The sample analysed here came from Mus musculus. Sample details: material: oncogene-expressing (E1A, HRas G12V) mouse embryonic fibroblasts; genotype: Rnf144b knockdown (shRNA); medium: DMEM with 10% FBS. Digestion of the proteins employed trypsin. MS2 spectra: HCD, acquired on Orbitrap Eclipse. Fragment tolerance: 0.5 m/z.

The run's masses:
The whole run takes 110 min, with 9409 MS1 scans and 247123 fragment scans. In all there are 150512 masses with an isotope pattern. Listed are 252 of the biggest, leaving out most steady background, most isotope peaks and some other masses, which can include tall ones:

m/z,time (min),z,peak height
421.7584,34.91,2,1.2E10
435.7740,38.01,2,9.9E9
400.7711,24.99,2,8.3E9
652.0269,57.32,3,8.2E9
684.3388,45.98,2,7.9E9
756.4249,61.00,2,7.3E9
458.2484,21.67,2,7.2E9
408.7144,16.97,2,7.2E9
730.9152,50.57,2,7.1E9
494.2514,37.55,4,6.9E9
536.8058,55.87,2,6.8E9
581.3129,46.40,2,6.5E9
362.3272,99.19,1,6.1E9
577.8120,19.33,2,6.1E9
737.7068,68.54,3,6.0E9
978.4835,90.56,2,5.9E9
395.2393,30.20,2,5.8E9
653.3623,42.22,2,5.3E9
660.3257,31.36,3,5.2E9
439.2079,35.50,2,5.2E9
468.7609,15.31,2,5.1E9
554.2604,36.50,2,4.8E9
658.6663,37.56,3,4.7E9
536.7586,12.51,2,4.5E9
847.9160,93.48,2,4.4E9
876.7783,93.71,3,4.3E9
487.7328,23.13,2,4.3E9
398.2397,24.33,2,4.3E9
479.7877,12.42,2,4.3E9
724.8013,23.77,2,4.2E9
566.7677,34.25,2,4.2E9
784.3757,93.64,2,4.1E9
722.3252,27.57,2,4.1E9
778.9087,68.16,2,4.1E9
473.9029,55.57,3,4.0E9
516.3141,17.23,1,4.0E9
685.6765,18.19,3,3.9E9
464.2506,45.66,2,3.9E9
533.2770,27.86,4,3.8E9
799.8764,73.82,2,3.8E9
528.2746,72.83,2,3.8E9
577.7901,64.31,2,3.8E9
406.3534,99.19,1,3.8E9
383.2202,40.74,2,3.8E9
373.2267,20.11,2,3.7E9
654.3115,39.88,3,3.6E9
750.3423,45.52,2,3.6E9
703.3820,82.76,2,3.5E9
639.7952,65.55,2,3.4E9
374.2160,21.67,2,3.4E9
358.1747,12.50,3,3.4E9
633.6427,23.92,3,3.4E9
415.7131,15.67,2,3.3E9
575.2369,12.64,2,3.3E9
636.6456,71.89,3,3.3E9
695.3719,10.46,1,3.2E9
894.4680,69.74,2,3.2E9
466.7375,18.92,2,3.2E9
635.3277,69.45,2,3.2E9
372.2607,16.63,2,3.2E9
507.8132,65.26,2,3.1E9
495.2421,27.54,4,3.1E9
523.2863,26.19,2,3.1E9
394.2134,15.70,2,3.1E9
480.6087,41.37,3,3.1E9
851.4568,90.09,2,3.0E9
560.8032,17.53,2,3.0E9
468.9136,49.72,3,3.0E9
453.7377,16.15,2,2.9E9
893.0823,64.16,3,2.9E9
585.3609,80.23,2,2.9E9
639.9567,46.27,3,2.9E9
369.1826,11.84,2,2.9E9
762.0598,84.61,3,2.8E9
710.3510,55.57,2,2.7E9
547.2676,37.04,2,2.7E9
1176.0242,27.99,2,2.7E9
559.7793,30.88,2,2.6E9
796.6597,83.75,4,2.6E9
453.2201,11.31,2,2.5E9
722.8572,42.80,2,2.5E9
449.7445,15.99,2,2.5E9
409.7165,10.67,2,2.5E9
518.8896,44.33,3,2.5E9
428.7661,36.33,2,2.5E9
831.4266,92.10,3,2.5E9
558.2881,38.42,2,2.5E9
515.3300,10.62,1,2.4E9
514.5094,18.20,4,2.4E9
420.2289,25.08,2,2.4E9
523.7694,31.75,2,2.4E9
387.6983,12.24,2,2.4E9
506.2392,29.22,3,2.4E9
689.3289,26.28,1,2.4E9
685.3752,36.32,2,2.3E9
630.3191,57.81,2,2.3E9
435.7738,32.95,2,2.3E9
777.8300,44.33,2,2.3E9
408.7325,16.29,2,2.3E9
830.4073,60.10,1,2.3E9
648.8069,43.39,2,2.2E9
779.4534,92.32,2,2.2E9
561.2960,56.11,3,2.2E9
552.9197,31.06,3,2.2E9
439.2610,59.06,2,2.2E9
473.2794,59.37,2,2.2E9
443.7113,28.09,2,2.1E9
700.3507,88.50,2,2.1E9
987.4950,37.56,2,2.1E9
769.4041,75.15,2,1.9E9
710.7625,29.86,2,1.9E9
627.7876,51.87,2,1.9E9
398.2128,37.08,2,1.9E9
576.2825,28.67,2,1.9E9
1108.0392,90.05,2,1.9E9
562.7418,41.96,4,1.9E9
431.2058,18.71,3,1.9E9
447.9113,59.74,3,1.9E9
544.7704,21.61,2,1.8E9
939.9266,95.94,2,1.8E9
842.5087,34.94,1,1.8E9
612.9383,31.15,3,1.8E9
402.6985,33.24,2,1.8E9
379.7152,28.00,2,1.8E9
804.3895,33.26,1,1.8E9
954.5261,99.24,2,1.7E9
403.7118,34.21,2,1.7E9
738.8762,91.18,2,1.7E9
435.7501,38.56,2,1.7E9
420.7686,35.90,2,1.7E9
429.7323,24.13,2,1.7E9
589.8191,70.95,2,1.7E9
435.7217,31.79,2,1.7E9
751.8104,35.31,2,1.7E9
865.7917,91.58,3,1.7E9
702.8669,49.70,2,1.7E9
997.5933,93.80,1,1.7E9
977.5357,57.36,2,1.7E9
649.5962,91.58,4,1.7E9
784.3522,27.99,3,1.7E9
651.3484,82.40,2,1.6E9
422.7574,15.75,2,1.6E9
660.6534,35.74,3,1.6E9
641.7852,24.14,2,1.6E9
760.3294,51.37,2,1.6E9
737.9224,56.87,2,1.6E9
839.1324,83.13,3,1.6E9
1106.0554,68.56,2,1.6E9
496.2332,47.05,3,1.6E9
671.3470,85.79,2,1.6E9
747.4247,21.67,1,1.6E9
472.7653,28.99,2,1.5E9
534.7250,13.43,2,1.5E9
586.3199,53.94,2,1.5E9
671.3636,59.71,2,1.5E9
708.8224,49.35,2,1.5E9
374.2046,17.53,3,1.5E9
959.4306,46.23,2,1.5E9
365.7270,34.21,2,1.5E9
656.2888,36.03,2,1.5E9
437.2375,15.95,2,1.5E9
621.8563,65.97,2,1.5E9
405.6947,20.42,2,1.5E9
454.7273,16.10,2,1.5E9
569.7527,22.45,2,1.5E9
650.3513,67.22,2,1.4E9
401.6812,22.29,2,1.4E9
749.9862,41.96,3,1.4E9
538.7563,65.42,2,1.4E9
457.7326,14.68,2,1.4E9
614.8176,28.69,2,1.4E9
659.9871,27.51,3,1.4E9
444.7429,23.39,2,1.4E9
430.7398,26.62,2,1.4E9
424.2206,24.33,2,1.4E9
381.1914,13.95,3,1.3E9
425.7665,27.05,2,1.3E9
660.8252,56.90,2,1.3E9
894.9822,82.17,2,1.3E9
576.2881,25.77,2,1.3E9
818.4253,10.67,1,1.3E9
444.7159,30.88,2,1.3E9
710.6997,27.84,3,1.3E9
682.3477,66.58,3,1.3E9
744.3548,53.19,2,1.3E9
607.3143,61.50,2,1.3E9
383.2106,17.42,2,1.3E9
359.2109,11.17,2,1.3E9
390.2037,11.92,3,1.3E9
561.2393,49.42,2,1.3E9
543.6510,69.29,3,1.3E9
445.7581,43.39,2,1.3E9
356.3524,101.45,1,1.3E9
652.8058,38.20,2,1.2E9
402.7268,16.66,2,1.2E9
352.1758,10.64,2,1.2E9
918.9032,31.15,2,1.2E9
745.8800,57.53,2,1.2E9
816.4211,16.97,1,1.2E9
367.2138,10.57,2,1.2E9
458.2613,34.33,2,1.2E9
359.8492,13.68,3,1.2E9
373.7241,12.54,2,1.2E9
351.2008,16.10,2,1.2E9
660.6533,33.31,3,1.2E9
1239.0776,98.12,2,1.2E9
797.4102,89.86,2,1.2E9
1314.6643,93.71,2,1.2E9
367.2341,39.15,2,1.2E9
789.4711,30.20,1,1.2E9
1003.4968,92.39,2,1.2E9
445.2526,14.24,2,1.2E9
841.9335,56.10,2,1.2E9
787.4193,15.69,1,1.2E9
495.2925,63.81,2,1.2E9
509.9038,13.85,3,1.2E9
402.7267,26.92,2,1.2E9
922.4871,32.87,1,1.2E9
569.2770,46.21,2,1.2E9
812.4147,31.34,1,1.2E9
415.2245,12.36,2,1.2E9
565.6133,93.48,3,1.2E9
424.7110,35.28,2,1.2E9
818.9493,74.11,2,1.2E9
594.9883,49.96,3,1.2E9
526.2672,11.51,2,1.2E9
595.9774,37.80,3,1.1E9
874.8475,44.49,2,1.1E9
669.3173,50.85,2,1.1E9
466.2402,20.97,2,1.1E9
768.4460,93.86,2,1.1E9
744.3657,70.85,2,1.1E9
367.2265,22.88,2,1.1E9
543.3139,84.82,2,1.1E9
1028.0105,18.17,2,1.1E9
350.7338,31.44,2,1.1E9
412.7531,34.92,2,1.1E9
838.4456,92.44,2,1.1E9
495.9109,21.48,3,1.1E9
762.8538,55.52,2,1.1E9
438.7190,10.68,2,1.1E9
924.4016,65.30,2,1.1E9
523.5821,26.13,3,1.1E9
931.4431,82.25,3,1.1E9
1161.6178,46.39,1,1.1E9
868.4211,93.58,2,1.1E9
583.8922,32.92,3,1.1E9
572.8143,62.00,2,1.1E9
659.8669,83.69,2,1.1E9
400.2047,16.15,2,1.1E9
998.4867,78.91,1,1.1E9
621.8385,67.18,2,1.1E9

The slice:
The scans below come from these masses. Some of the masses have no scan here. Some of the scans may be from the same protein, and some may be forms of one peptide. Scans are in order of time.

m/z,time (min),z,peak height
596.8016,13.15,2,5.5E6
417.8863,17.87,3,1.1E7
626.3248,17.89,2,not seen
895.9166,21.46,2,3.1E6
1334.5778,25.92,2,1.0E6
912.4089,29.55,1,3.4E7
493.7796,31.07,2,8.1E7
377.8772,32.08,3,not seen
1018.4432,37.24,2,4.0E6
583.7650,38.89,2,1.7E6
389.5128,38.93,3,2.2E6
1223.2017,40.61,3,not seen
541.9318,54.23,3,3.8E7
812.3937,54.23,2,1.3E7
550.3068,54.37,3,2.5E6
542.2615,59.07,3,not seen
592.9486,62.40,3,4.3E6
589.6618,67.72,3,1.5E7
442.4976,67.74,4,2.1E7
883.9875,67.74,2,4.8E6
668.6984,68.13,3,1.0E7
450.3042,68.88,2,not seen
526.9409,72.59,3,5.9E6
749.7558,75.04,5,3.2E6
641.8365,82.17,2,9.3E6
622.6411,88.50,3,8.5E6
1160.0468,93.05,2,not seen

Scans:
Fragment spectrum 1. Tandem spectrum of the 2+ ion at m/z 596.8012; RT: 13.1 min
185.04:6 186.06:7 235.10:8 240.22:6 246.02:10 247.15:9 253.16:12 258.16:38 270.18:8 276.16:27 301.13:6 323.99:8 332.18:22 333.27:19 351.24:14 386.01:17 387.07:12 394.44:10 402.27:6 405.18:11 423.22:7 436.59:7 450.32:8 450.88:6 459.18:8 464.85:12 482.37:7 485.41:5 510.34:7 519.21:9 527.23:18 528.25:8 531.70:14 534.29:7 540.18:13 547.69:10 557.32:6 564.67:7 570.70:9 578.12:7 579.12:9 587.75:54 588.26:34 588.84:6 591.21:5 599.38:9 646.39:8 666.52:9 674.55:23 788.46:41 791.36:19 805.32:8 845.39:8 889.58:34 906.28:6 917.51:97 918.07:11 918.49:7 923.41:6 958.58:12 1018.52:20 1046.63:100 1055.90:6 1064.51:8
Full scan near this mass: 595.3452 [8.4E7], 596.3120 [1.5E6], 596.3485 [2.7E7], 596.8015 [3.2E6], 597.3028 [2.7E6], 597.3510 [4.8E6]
Plausible peptides: {"LRQEFNEEK": "confident, 99%"}
Protein: Protein zwilch homolog (Zwilch, Q8R060)
Assigned peaks:
mz,ion
253.16,b2-NH3
258.16,y2-H2O
270.18,b2
276.16,y2
405.18,y3
510.34,b4-NH3
519.21,y4
527.23,b4
528.25,b4 M+1
587.75,parent-H2O++
646.39,a5
666.52,y5
674.55,b5
788.46,b6
917.51,b7
923.41,y7
1018.52,a8
1046.63,b8

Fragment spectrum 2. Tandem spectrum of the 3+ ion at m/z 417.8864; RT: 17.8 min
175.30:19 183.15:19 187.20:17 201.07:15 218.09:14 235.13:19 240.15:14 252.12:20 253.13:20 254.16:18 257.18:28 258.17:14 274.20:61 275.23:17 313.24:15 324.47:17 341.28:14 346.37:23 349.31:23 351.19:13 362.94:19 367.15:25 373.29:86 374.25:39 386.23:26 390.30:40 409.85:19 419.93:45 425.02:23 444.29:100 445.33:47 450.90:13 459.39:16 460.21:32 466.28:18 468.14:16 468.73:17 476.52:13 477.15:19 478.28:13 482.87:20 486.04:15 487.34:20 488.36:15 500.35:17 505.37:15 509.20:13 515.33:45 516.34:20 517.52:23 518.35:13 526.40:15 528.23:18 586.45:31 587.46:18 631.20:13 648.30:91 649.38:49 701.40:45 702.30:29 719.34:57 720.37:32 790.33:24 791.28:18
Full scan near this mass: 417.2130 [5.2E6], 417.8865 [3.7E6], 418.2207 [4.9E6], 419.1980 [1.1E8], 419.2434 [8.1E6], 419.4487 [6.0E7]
Plausible peptides: {"EAVNHDAAAVVR": "confident, 99%"}
Protein: Protein zwilch homolog (Zwilch, Q8R060)
Assigned peaks:
mz,ion
201.07,b2
257.18,y2-NH3
274.20,y2
373.29,y3
386.23,a4
419.93,y8++
444.29,y4
515.33,y5
516.34,y5 M+1
526.40,y10++
586.45,y6
701.40,y7
790.33,b8-H2O

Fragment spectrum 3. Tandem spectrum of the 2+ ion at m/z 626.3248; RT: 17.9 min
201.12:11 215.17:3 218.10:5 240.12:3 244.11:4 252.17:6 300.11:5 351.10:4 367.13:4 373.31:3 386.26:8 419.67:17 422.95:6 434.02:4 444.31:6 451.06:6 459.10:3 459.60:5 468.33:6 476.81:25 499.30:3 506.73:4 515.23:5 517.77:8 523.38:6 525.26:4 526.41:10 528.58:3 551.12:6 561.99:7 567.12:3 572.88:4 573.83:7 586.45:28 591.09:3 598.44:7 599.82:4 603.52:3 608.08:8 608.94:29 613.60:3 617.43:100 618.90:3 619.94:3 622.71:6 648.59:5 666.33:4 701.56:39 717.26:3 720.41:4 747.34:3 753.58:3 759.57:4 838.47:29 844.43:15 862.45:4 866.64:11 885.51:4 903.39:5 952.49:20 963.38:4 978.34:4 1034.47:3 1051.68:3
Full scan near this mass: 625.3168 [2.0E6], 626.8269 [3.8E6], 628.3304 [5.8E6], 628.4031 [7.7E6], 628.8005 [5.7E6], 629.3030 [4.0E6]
Same neutral mass as scan 2, in a different charge state and at about the same time. The peaks in common include that scan's b2, y3, y4, y6, y7, y8++ and y10++.
Plausible peptides: {"EAVNHDAAAVVR": "confident, 99%"}
Protein: Protein zwilch homolog (Zwilch, Q8R060)
Assigned peaks:
mz,ion
201.12,b2
300.11,b3
373.31,y3
386.26,a4
419.67,y8++
444.31,y4
476.81,y9++
526.41,y10++
586.45,y6
617.43,parent-H2O++
666.33,b6
701.56,y7
720.41,b7-NH3
838.47,y8
862.45,b9-NH3
952.49,y9
1051.68,y10

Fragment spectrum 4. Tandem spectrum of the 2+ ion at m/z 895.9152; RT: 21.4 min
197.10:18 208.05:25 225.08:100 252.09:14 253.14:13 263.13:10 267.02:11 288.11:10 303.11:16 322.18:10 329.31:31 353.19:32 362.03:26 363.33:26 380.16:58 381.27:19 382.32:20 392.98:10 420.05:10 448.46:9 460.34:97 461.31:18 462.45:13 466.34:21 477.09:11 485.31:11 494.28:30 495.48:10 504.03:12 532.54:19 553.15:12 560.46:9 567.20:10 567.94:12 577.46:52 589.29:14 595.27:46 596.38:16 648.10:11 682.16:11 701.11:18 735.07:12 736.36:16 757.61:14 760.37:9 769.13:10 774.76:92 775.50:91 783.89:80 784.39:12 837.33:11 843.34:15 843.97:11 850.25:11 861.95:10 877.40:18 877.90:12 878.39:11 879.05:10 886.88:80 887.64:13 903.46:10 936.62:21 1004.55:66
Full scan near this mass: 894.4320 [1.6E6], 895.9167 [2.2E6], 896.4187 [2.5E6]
Plausible peptides: {"SHPAC[+57.0215]SFTQATATQGAR": "confident, 99%"}
Protein: Probable inactive tRNA-specific adenosine deaminase-like protein 3 (Adat3, Q6PAT0)
Assigned peaks:
mz,ion
197.10,a2
225.08,b2
303.11,y3
322.18,b3
553.15,b5
775.50,y8
783.89,y15++
886.88,parent-H2O++
903.46,y9
1004.55,y10

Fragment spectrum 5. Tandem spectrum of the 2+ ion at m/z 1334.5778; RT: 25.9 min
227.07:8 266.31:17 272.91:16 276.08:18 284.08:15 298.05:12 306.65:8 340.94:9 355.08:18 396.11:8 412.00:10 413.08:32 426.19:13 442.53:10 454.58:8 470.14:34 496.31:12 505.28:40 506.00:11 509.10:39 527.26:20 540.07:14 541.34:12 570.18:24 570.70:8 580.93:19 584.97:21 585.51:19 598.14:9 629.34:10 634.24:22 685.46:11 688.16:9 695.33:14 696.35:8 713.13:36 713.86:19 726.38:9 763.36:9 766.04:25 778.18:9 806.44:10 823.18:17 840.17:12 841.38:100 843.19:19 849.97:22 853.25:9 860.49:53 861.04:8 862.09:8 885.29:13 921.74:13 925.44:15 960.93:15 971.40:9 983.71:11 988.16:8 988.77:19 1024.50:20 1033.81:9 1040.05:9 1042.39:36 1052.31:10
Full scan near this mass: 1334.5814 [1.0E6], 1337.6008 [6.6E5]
Plausible peptides: {"DPAEGN[+0.9840]GAQPEATPGDGDKPEETQEK": "confident, 98%"}
Protein: Neutral alpha-glucosidase AB (Ganab, Q8BHN3)
Assigned peaks:
mz,ion
276.08,y2
284.08,b3
413.08,b4
470.14,b5
505.28,y4
634.24,y5
695.33,b8-H2O
713.13,b8
763.36,y6
766.04,y14++
823.18,b9-H2O
841.38,b9
860.49,y7
971.40,y8-NH3
988.16,y8
1042.39,y20++

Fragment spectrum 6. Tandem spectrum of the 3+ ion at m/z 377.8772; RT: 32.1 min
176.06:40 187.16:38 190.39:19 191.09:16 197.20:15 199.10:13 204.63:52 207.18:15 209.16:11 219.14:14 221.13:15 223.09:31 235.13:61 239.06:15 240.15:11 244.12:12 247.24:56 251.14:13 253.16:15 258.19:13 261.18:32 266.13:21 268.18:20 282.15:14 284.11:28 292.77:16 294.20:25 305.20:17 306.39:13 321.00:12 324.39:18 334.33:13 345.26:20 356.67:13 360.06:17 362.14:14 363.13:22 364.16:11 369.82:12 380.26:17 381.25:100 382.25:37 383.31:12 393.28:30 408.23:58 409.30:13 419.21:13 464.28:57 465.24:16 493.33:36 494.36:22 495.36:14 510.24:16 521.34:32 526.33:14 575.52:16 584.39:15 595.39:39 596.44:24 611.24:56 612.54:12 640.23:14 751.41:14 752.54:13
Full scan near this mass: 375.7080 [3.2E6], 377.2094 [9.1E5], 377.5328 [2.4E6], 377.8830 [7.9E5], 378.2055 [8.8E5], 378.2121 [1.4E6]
Plausible peptides: {"RGHGLFAAFR": "confident, 99%"}
Protein: FERM domain-containing protein 8 (Frmd8, Q3UFK8)
Assigned peaks:
mz,ion
176.06,b3++
204.63,b4++
247.24,b7+++
261.18,b5++
305.20,y2-NH3
380.26,a4
393.28,y3
408.23,b4
409.30,b4 M+1
464.28,y4
465.24,y4 M+1
521.34,b5
611.24,y5

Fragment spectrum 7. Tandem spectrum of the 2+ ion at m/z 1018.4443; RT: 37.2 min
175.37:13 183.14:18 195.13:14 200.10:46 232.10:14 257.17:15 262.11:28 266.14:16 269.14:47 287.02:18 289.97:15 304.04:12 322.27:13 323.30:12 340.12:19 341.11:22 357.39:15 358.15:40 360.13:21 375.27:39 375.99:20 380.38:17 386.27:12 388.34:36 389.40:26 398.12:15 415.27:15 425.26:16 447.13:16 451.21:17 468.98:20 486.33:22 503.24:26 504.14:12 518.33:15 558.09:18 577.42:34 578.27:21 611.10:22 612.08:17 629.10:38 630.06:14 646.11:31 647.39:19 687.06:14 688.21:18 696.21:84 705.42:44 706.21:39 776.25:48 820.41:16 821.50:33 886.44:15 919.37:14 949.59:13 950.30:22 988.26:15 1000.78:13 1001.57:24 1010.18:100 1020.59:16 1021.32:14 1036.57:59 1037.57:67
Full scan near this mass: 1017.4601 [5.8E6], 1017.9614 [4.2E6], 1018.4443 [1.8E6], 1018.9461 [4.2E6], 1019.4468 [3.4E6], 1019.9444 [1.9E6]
Plausible peptides: {"AQGTQC[+57.0215]PGAESEDQAMLSR": "confident, 99%"}
Protein: Apolipoprotein B receptor (Apobr, Q8VBT6)
Assigned peaks:
mz,ion
175.37,y1
183.14,b2-NH3
200.10,b2
257.17,b3
262.11,y2
340.12,b4-H2O
341.11,b4-NH3
358.15,b4
375.27,y3
486.33,b5
577.42,y5
646.11,b6
647.39,y12++
696.21,y13++
705.42,y6
776.25,y14++
820.41,y7
949.59,y8
1036.57,y9

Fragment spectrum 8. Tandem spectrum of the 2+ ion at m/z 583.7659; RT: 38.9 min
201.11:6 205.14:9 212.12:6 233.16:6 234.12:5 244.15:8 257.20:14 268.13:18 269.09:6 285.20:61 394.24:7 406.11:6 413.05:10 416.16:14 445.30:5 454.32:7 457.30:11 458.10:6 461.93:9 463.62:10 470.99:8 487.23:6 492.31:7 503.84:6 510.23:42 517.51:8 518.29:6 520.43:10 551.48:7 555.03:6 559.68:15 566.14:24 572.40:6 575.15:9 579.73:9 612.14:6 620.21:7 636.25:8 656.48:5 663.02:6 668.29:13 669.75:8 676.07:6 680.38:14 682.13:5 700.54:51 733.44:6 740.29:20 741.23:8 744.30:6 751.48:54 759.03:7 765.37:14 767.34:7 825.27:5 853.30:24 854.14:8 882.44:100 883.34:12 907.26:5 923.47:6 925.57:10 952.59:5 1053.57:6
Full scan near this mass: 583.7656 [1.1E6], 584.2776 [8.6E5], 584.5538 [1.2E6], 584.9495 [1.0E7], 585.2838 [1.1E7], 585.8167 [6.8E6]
Plausible peptides: {"FHMAC[+57.0215]PTFR": "confident, 99%"}
Protein: F-box only protein 3 (Fbxo3, Q9DC63)
Assigned peaks:
mz,ion
244.15,b4++
257.20,a2
268.13,b2-NH3
285.20,b2
416.16,b3
487.23,b4
510.23,y8++
520.43,y4
575.15,parent-H2O++
680.38,y5
733.44,y6-H2O
744.30,b6
751.48,y6
882.44,y7
883.34,y7 M+1

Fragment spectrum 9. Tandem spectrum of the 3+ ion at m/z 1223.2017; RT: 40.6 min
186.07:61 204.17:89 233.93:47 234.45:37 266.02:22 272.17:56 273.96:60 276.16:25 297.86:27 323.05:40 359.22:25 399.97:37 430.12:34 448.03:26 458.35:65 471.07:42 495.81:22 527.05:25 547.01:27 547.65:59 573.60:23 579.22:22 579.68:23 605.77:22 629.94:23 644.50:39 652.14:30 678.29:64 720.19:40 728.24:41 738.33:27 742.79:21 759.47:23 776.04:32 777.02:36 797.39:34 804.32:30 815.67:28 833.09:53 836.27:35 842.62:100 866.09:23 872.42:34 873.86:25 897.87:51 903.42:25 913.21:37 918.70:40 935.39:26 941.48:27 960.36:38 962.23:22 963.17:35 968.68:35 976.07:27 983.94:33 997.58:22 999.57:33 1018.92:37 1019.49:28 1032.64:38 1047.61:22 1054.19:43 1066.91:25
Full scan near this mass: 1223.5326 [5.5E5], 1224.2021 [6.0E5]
Plausible peptides: {"AAESGMAEGVESQPTWHSEPGGNAGTEGQHVTEDSK": "probable, 90%"}
Protein: Apolipoprotein B receptor (Apobr, Q8VBT6)
Assigned peaks:
mz,ion
234.45,y2
272.17,b3
359.22,b4
579.22,y5
678.29,y6
804.32,b9
815.67,y7
903.42,b10
941.48,y19-H2O++
997.58,b30+++
1018.92,y20++
1032.64,b11

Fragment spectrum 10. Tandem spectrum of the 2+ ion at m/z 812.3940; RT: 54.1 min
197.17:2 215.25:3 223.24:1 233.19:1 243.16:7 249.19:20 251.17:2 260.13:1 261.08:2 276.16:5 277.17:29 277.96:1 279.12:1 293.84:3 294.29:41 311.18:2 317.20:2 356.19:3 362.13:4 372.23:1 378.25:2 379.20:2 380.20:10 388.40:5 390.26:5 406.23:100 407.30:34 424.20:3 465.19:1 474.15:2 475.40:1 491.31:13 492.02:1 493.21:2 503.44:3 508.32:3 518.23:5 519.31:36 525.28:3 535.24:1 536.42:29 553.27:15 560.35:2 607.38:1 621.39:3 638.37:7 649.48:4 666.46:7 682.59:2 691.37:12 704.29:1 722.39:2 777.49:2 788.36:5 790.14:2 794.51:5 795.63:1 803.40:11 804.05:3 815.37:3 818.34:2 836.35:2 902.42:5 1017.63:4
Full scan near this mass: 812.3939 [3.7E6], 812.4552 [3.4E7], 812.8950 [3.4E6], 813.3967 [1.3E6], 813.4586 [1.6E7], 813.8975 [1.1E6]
Plausible peptides: {"ELHLNDNPMGDAGLK": "probable, 90%"}
Protein: Ribonuclease inhibitor (Rnh1, Q91VI7)
Assigned peaks:
mz,ion
215.25,a2
317.20,y3
362.13,b3-H2O
380.20,b3
388.40,y4
503.44,y5
560.35,y6
691.37,y7
788.36,y8
803.40,parent-H2O++
836.35,b7
902.42,y9
1017.63,y10

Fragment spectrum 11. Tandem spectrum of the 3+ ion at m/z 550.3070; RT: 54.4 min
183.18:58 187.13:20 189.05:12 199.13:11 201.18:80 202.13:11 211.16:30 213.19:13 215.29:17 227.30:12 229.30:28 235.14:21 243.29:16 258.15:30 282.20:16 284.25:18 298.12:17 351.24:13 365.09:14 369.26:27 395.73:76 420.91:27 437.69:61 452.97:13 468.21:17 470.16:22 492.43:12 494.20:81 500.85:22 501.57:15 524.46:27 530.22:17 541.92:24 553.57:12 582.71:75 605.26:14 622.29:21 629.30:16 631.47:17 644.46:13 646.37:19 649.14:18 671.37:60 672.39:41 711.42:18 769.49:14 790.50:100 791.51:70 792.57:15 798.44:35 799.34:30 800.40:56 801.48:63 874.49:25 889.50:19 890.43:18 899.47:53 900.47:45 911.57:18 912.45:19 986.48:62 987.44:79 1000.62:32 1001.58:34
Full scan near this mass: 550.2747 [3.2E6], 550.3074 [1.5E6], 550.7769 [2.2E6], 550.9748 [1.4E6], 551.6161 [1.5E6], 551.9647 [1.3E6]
Plausible peptides: {"EVSAVYPLPAQPHLK": "confident, 99%"}
Protein: Probable inactive tRNA-specific adenosine deaminase-like protein 3 (Adat3, Q6PAT0)
Assigned peaks:
mz,ion
199.13,y3++
201.18,a2
211.16,b2-H2O
229.30,b2
298.12,b3-H2O
369.26,b4-H2O
395.73,y7++
468.21,b5-H2O
494.20,y4
500.85,y9++
582.71,y10++
622.29,y5
790.50,y7
1000.62,y9

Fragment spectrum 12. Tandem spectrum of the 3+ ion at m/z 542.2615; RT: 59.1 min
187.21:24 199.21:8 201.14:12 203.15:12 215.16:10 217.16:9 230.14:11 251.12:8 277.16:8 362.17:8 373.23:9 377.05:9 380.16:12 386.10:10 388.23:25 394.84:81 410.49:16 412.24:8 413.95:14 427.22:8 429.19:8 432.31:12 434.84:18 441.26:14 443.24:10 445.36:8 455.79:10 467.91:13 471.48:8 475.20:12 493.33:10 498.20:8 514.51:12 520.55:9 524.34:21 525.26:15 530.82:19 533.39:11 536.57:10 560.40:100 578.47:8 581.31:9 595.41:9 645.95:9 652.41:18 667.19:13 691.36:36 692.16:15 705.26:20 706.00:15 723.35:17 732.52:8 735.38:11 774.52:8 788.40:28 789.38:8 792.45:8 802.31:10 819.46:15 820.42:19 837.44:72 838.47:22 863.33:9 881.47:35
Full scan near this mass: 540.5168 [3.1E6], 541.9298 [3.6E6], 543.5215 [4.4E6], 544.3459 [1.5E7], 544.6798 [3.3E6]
Relative to scan 10, this peptide measures about 0.99 Da heavier. Recurring here: scan 10's b3, y4, y6, y7 and y8.
Plausible peptides: {"ELHLN[+0.9840]DNPMGDAGLK": "probable, 95%"}
Protein: Ribonuclease inhibitor (Rnh1, Q91VI7)
Assigned peaks:
mz,ion
215.16,a2
362.17,b3-H2O or b6++
380.16,b3
388.23,y4
394.84,y8++
467.91,b8++
493.33,b4
533.39,b9++
536.57,parent-H2O+++
560.40,y6
691.36,y7
723.35,b6
788.40,y8
789.38,y8 M+1
837.44,b7
838.47,b7 M+1

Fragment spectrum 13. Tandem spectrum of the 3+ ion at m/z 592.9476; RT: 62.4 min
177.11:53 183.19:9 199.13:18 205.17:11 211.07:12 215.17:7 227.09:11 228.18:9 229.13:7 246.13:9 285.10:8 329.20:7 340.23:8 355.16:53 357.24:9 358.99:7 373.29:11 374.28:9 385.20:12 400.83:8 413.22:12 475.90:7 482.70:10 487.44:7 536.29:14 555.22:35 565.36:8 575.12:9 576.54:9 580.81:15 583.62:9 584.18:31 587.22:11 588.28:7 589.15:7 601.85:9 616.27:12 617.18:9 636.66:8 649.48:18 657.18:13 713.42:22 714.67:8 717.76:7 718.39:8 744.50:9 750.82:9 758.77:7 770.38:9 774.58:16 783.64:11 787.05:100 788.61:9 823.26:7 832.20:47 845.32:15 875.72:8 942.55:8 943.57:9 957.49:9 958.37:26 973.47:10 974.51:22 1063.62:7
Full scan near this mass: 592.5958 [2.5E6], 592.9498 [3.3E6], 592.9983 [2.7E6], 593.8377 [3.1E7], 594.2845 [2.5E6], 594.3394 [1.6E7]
Plausible peptides: {"GFGFAHPGMMQELQAR": "confident, 99%"}
Protein: Apolipoprotein B receptor (Apobr, Q8VBT6)
Assigned peaks:
mz,ion
177.11,a2
205.17,b2
246.13,y2
487.44,y4
580.81,y10++
587.22,parent-H2O+++
616.27,y5
649.48,y11++
744.50,y6
787.05,y14++
1063.62,y9

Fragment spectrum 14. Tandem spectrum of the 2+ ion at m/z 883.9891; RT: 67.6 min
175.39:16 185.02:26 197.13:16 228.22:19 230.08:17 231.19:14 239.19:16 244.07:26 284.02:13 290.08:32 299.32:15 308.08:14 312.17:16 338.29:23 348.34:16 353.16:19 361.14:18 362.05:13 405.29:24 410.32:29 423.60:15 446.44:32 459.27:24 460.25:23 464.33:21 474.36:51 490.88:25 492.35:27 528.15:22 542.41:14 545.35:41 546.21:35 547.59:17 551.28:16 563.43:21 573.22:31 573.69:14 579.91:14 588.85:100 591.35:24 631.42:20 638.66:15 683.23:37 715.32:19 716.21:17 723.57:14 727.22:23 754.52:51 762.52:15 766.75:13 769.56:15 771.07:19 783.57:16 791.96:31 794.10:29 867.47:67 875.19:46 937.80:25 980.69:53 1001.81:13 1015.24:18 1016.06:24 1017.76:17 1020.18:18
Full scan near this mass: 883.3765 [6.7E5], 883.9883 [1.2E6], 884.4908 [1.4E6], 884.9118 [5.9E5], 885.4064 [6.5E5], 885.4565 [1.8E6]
Plausible peptides: {"ALYGSVPVLLAHSFHR": "confident, 99%"}
Protein: Neutral alpha-glucosidase AB (Ganab, Q8BHN3)
Assigned peaks:
mz,ion
185.02,b2
312.17,y2
348.34,b3
405.29,b4
459.27,y3
464.33,a5
474.36,b5-H2O
490.88,y8++
492.35,b5
563.43,a6
573.22,b6-H2O
588.85,y10++
591.35,b6
638.66,y11++
683.23,y5
754.52,y6
791.96,y14++
867.47,y7
875.19,parent-H2O++
980.69,y8

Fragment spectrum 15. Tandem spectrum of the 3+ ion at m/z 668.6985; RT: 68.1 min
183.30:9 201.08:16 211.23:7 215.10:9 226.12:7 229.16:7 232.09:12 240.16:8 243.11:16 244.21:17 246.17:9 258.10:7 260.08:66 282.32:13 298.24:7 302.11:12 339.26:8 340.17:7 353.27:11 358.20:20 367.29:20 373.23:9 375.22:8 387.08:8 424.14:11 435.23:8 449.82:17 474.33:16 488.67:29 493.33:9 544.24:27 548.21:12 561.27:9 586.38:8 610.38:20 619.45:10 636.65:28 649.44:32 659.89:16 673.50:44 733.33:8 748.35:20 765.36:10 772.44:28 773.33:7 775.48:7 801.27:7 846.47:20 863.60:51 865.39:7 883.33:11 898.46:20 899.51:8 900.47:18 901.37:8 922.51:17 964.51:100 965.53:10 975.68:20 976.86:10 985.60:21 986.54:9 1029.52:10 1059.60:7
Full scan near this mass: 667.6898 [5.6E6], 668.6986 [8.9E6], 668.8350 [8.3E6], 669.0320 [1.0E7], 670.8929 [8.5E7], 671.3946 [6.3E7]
Plausible peptides: {"SPLKPLPLEEQVEWNPK": "confident, 99%"}
Protein: Lysophosphatidic acid phosphatase type 6 (Acp6, Q8BP40)
Assigned peaks:
mz,ion
226.12,y2-H2O
244.21,y2
298.24,b3
358.20,y3
367.29,b7++
387.08,y6++
424.14,b8++
488.67,b9++
544.24,y4
619.45,b6-NH3
636.65,y10++ or b6
673.50,y5
772.44,y6
773.33,y6 M+1
846.47,b8
900.47,y7
901.37,y7 M+1
975.68,b9
976.86,b9 M+1
1029.52,y8

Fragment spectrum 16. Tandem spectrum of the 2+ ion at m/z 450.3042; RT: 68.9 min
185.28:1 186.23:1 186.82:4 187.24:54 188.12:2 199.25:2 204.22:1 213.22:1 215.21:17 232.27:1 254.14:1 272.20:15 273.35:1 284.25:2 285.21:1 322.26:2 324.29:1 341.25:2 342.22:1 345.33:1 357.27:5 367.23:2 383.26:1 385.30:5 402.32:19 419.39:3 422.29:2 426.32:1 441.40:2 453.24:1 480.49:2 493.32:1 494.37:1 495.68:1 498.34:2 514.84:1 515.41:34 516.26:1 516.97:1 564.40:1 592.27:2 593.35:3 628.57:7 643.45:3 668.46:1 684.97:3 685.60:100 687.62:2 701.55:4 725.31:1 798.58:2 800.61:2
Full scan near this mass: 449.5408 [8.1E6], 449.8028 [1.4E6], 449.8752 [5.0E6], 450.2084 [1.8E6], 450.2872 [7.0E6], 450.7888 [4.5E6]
Plausible peptides: {"TLGLLVKR": "confident, 99%"}
Protein: Partitioning defective 3 homolog (Pard3, Q99NH2)
Assigned peaks:
mz,ion
187.24,a2
215.21,b2
272.20,b3
357.27,a4
367.23,b4-H2O
402.32,y3
441.40,parent-H2O++
515.41,y4
516.26,y4 M+1
628.57,y5
685.60,y6
798.58,y7

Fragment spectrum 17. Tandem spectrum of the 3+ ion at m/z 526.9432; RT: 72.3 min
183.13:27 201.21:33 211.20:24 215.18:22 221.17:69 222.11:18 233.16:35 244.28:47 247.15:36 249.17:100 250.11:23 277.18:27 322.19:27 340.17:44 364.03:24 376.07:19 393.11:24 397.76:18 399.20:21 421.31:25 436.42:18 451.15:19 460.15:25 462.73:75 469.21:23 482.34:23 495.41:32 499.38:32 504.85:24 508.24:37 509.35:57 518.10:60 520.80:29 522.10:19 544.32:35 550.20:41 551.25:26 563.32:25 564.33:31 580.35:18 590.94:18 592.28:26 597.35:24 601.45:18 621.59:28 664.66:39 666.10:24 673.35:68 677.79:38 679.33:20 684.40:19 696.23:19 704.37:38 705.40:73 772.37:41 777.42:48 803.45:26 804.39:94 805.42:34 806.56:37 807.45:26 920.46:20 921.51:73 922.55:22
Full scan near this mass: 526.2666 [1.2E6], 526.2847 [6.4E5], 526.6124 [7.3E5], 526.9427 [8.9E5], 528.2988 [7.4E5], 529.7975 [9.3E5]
Against scan 15, this peptide measures about 425.27 Da lighter. Shared peaks include scan 15's y2, y4, y5 and y6. Shifted by that mass: scan 15's b8 to 421.31 (b4 here), b9 to 550.20 (b5 here).
Plausible peptides: {"PLPLEEQVEWNPK": "probable, 90%"}
Protein: Lysophosphatidic acid phosphatase type 6 (Acp6, Q8BP40)
Assigned peaks:
mz,ion
183.13,a2
211.20,b2
244.28,y2
340.17,b6++ or y3-H2O
421.31,b4
509.35,b9-H2O++
518.10,b9++
544.32,y4
550.20,b5
673.35,y5
679.33,b6
772.37,y6

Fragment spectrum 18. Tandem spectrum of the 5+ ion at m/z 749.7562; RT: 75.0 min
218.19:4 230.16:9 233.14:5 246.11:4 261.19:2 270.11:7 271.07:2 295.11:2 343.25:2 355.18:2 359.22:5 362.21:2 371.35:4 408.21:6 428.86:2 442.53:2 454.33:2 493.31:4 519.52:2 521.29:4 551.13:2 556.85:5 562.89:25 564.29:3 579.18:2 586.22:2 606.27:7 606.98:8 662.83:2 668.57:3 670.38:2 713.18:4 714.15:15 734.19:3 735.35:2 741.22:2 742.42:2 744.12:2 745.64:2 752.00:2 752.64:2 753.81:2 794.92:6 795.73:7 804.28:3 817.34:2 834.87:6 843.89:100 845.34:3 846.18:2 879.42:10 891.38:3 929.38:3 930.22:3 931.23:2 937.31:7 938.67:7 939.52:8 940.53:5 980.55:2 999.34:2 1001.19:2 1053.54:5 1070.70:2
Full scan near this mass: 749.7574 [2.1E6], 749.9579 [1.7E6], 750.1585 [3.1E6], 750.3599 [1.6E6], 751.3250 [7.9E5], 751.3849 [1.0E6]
Plausible peptides: {"NMITQYWPDREATPGDIAPYTIPEEDRHC[+57.0215]IR": "confident, 99%"}
Protein: Importin-7 (Ipo7, Q9EPL8)
Assigned peaks:
mz,ion
218.19,a2
246.11,b2
359.22,b3
843.89,y13++
879.42,y14++
937.31,b7
938.67,b16++

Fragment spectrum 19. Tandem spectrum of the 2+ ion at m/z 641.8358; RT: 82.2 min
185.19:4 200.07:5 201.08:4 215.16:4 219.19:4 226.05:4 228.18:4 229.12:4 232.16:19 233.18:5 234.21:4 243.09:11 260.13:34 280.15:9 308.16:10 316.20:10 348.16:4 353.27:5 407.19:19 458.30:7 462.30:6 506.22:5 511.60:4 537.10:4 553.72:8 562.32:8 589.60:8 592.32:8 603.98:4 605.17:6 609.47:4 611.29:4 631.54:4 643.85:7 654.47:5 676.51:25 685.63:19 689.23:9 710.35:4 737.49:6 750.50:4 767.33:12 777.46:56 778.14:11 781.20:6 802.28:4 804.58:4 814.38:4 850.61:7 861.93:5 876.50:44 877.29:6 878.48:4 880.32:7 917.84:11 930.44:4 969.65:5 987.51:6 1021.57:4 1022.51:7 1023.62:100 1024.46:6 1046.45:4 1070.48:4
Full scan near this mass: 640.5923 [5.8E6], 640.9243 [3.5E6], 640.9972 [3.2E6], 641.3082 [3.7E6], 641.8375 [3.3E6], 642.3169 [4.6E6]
Plausible peptides: {"VC[+57.0215]FVTSMLIGR": "confident, 99%"}
Protein: Retrotransposon-derived protein PEG10 (Peg10, Q7TN75)
Assigned peaks:
mz,ion
215.16,y2-NH3
232.16,y2 or a2
243.09,b2-NH3
260.13,b2
407.19,b3
458.30,y4
506.22,b4
592.32,y10++
676.51,y6
777.46,y7
876.50,y8
1023.62,y9
1024.46,y9 M+1

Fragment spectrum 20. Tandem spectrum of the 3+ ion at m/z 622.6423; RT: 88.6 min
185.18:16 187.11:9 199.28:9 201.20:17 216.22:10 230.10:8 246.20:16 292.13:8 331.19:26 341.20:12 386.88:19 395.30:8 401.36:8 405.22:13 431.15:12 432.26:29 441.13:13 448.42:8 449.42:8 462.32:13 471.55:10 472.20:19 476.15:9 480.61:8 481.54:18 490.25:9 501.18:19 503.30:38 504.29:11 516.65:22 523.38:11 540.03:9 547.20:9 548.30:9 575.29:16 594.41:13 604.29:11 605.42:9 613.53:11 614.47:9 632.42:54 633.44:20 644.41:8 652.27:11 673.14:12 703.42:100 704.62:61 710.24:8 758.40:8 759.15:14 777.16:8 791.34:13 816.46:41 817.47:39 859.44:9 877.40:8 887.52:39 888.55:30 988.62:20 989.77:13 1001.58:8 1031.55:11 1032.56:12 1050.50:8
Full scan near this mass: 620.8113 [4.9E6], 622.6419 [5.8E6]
Plausible peptides: {"AVC[+57.0215]MLSNTTAIAEAWAR with an M+1 precursor": "probable, 90%", "AEGDSSGLAFASNSLQRR": "unlikely, 5%"}
More than one peptide fits the precursor and some of the fragments.
Protein: Tubulin alpha-1A chain (Tuba1a, P68369) (or a close relative)
Assigned peaks for the first candidate:
mz,ion
246.20,y2
331.19,b3
432.26,y3
462.32,b4
480.61,b9-H2O++
503.30,y4
504.29,y4 M+1
575.29,b5
632.42,y5
633.44,y5 M+1
644.41,b6-H2O
703.42,y6
758.40,b7-H2O
816.46,y7
859.44,b8-H2O
877.40,b8
887.52,y8
988.62,y9
989.77,y9 M+1
1031.55,b10-H2O

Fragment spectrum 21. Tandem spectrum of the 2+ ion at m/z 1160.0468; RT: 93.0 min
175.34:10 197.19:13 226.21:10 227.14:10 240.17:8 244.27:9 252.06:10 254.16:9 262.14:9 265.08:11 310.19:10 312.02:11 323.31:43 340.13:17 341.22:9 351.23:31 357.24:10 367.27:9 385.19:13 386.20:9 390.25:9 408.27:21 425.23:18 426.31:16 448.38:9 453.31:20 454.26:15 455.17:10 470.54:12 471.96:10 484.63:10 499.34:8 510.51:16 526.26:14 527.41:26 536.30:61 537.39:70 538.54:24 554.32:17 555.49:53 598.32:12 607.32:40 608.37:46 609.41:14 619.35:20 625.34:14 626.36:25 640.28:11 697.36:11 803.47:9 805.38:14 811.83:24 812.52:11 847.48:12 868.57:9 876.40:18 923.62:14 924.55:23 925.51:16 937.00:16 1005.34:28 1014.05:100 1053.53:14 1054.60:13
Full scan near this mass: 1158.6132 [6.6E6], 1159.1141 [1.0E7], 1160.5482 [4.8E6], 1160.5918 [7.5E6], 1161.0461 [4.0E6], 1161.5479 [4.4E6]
Plausible peptides: {"EYPGPVGFAGPELEAWGNWSR": "confident, 99%"}
Protein: Apolipoprotein B receptor (Apobr, Q8VBT6)
Assigned peaks:
mz,ion
262.14,y2
265.08,a2
390.25,b3
448.38,y3
526.26,b5-H2O
619.35,y5
625.34,b6-H2O
805.38,y6
847.48,b8
876.40,y7
937.00,y17++
1005.34,y8
1014.05,y19++

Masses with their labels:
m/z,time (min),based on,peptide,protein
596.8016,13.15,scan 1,LRQEFNEEK,Zwilch
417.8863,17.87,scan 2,EAVNHDAAAVVR,Zwilch
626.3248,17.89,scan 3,EAVNHDAAAVVR,Zwilch
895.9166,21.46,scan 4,SHPAC[+57.0215]SFTQATATQGAR,Adat3
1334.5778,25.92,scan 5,DPAEGN[+0.9840]GAQPEATPGDGDKPEETQEK,Ganab
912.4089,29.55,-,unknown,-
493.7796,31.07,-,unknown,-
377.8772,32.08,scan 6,RGHGLFAAFR,Frmd8
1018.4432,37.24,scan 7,AQGTQC[+57.0215]PGAESEDQAMLSR,Apobr
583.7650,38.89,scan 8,FHMAC[+57.0215]PTFR,Fbxo3
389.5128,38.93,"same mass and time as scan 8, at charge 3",FHMAC[+57.0215]PTFR,Fbxo3
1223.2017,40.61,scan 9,AAESGMAEGVESQPTWHSEPGGNAGTEGQHVTEDSK,Apobr
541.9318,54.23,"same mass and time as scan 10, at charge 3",ELHLNDNPMGDAGLK,Rnh1
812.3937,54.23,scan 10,ELHLNDNPMGDAGLK,Rnh1
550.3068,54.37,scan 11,EVSAVYPLPAQPHLK,Adat3
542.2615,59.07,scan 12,ELHLN[+0.9840]DNPMGDAGLK,Rnh1
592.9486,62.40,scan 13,GFGFAHPGMMQELQAR,Apobr
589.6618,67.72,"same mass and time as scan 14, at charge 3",ALYGSVPVLLAHSFHR,Ganab
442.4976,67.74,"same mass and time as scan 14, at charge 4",ALYGSVPVLLAHSFHR,Ganab
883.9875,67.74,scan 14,ALYGSVPVLLAHSFHR,Ganab
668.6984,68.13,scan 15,SPLKPLPLEEQVEWNPK,Acp6
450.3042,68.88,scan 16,TLGLLVKR,Pard3
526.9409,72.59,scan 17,PLPLEEQVEWNPK,Acp6
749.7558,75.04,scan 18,NMITQYWPDREATPGDIAPYTIPEEDRHC[+57.0215]IR,Ipo7
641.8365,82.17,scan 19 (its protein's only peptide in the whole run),VC[+57.0215]FVTSMLIGR,Peg10 (rests on one peptide)
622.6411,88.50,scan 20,AVC[+57.0215]MLSNTTAIAEAWAR with an M+1 precursor,Tuba1a (or a close relative)
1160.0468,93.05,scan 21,EYPGPVGFAGPELEAWGNWSR,Apobr

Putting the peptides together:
- Scans 1, 2 and 3: 2 peptides of Protein zwilch homolog (Zwilch, Q8R060). These scans cover residues 16-24 and 323-334 of its 589 residues.
- Scans 4 and 11: 2 peptides of Probable inactive tRNA-specific adenosine deaminase-like protein 3 (Adat3, Q6PAT0). These scans cover residues 62-76 and 245-261 of its 349 residues.
- Scans 5 and 14: 2 peptides of Neutral alpha-glucosidase AB (Ganab, Q8BHN3). These scans cover residues 192-217 and 294-309 of its 944 residues.
- Scans 7, 9, 13 and 21: 4 peptides of Apolipoprotein B receptor (Apobr, Q8VBT6). These scans cover residues 179-214, 253-271, 493-513 and 920-935 of its 942 residues.
- Scans 15 and 17: 2 peptides of Lysophosphatidic acid phosphatase type 6 (Acp6, Q8BP40). These scans cover residues 56-72 of its 418 residues.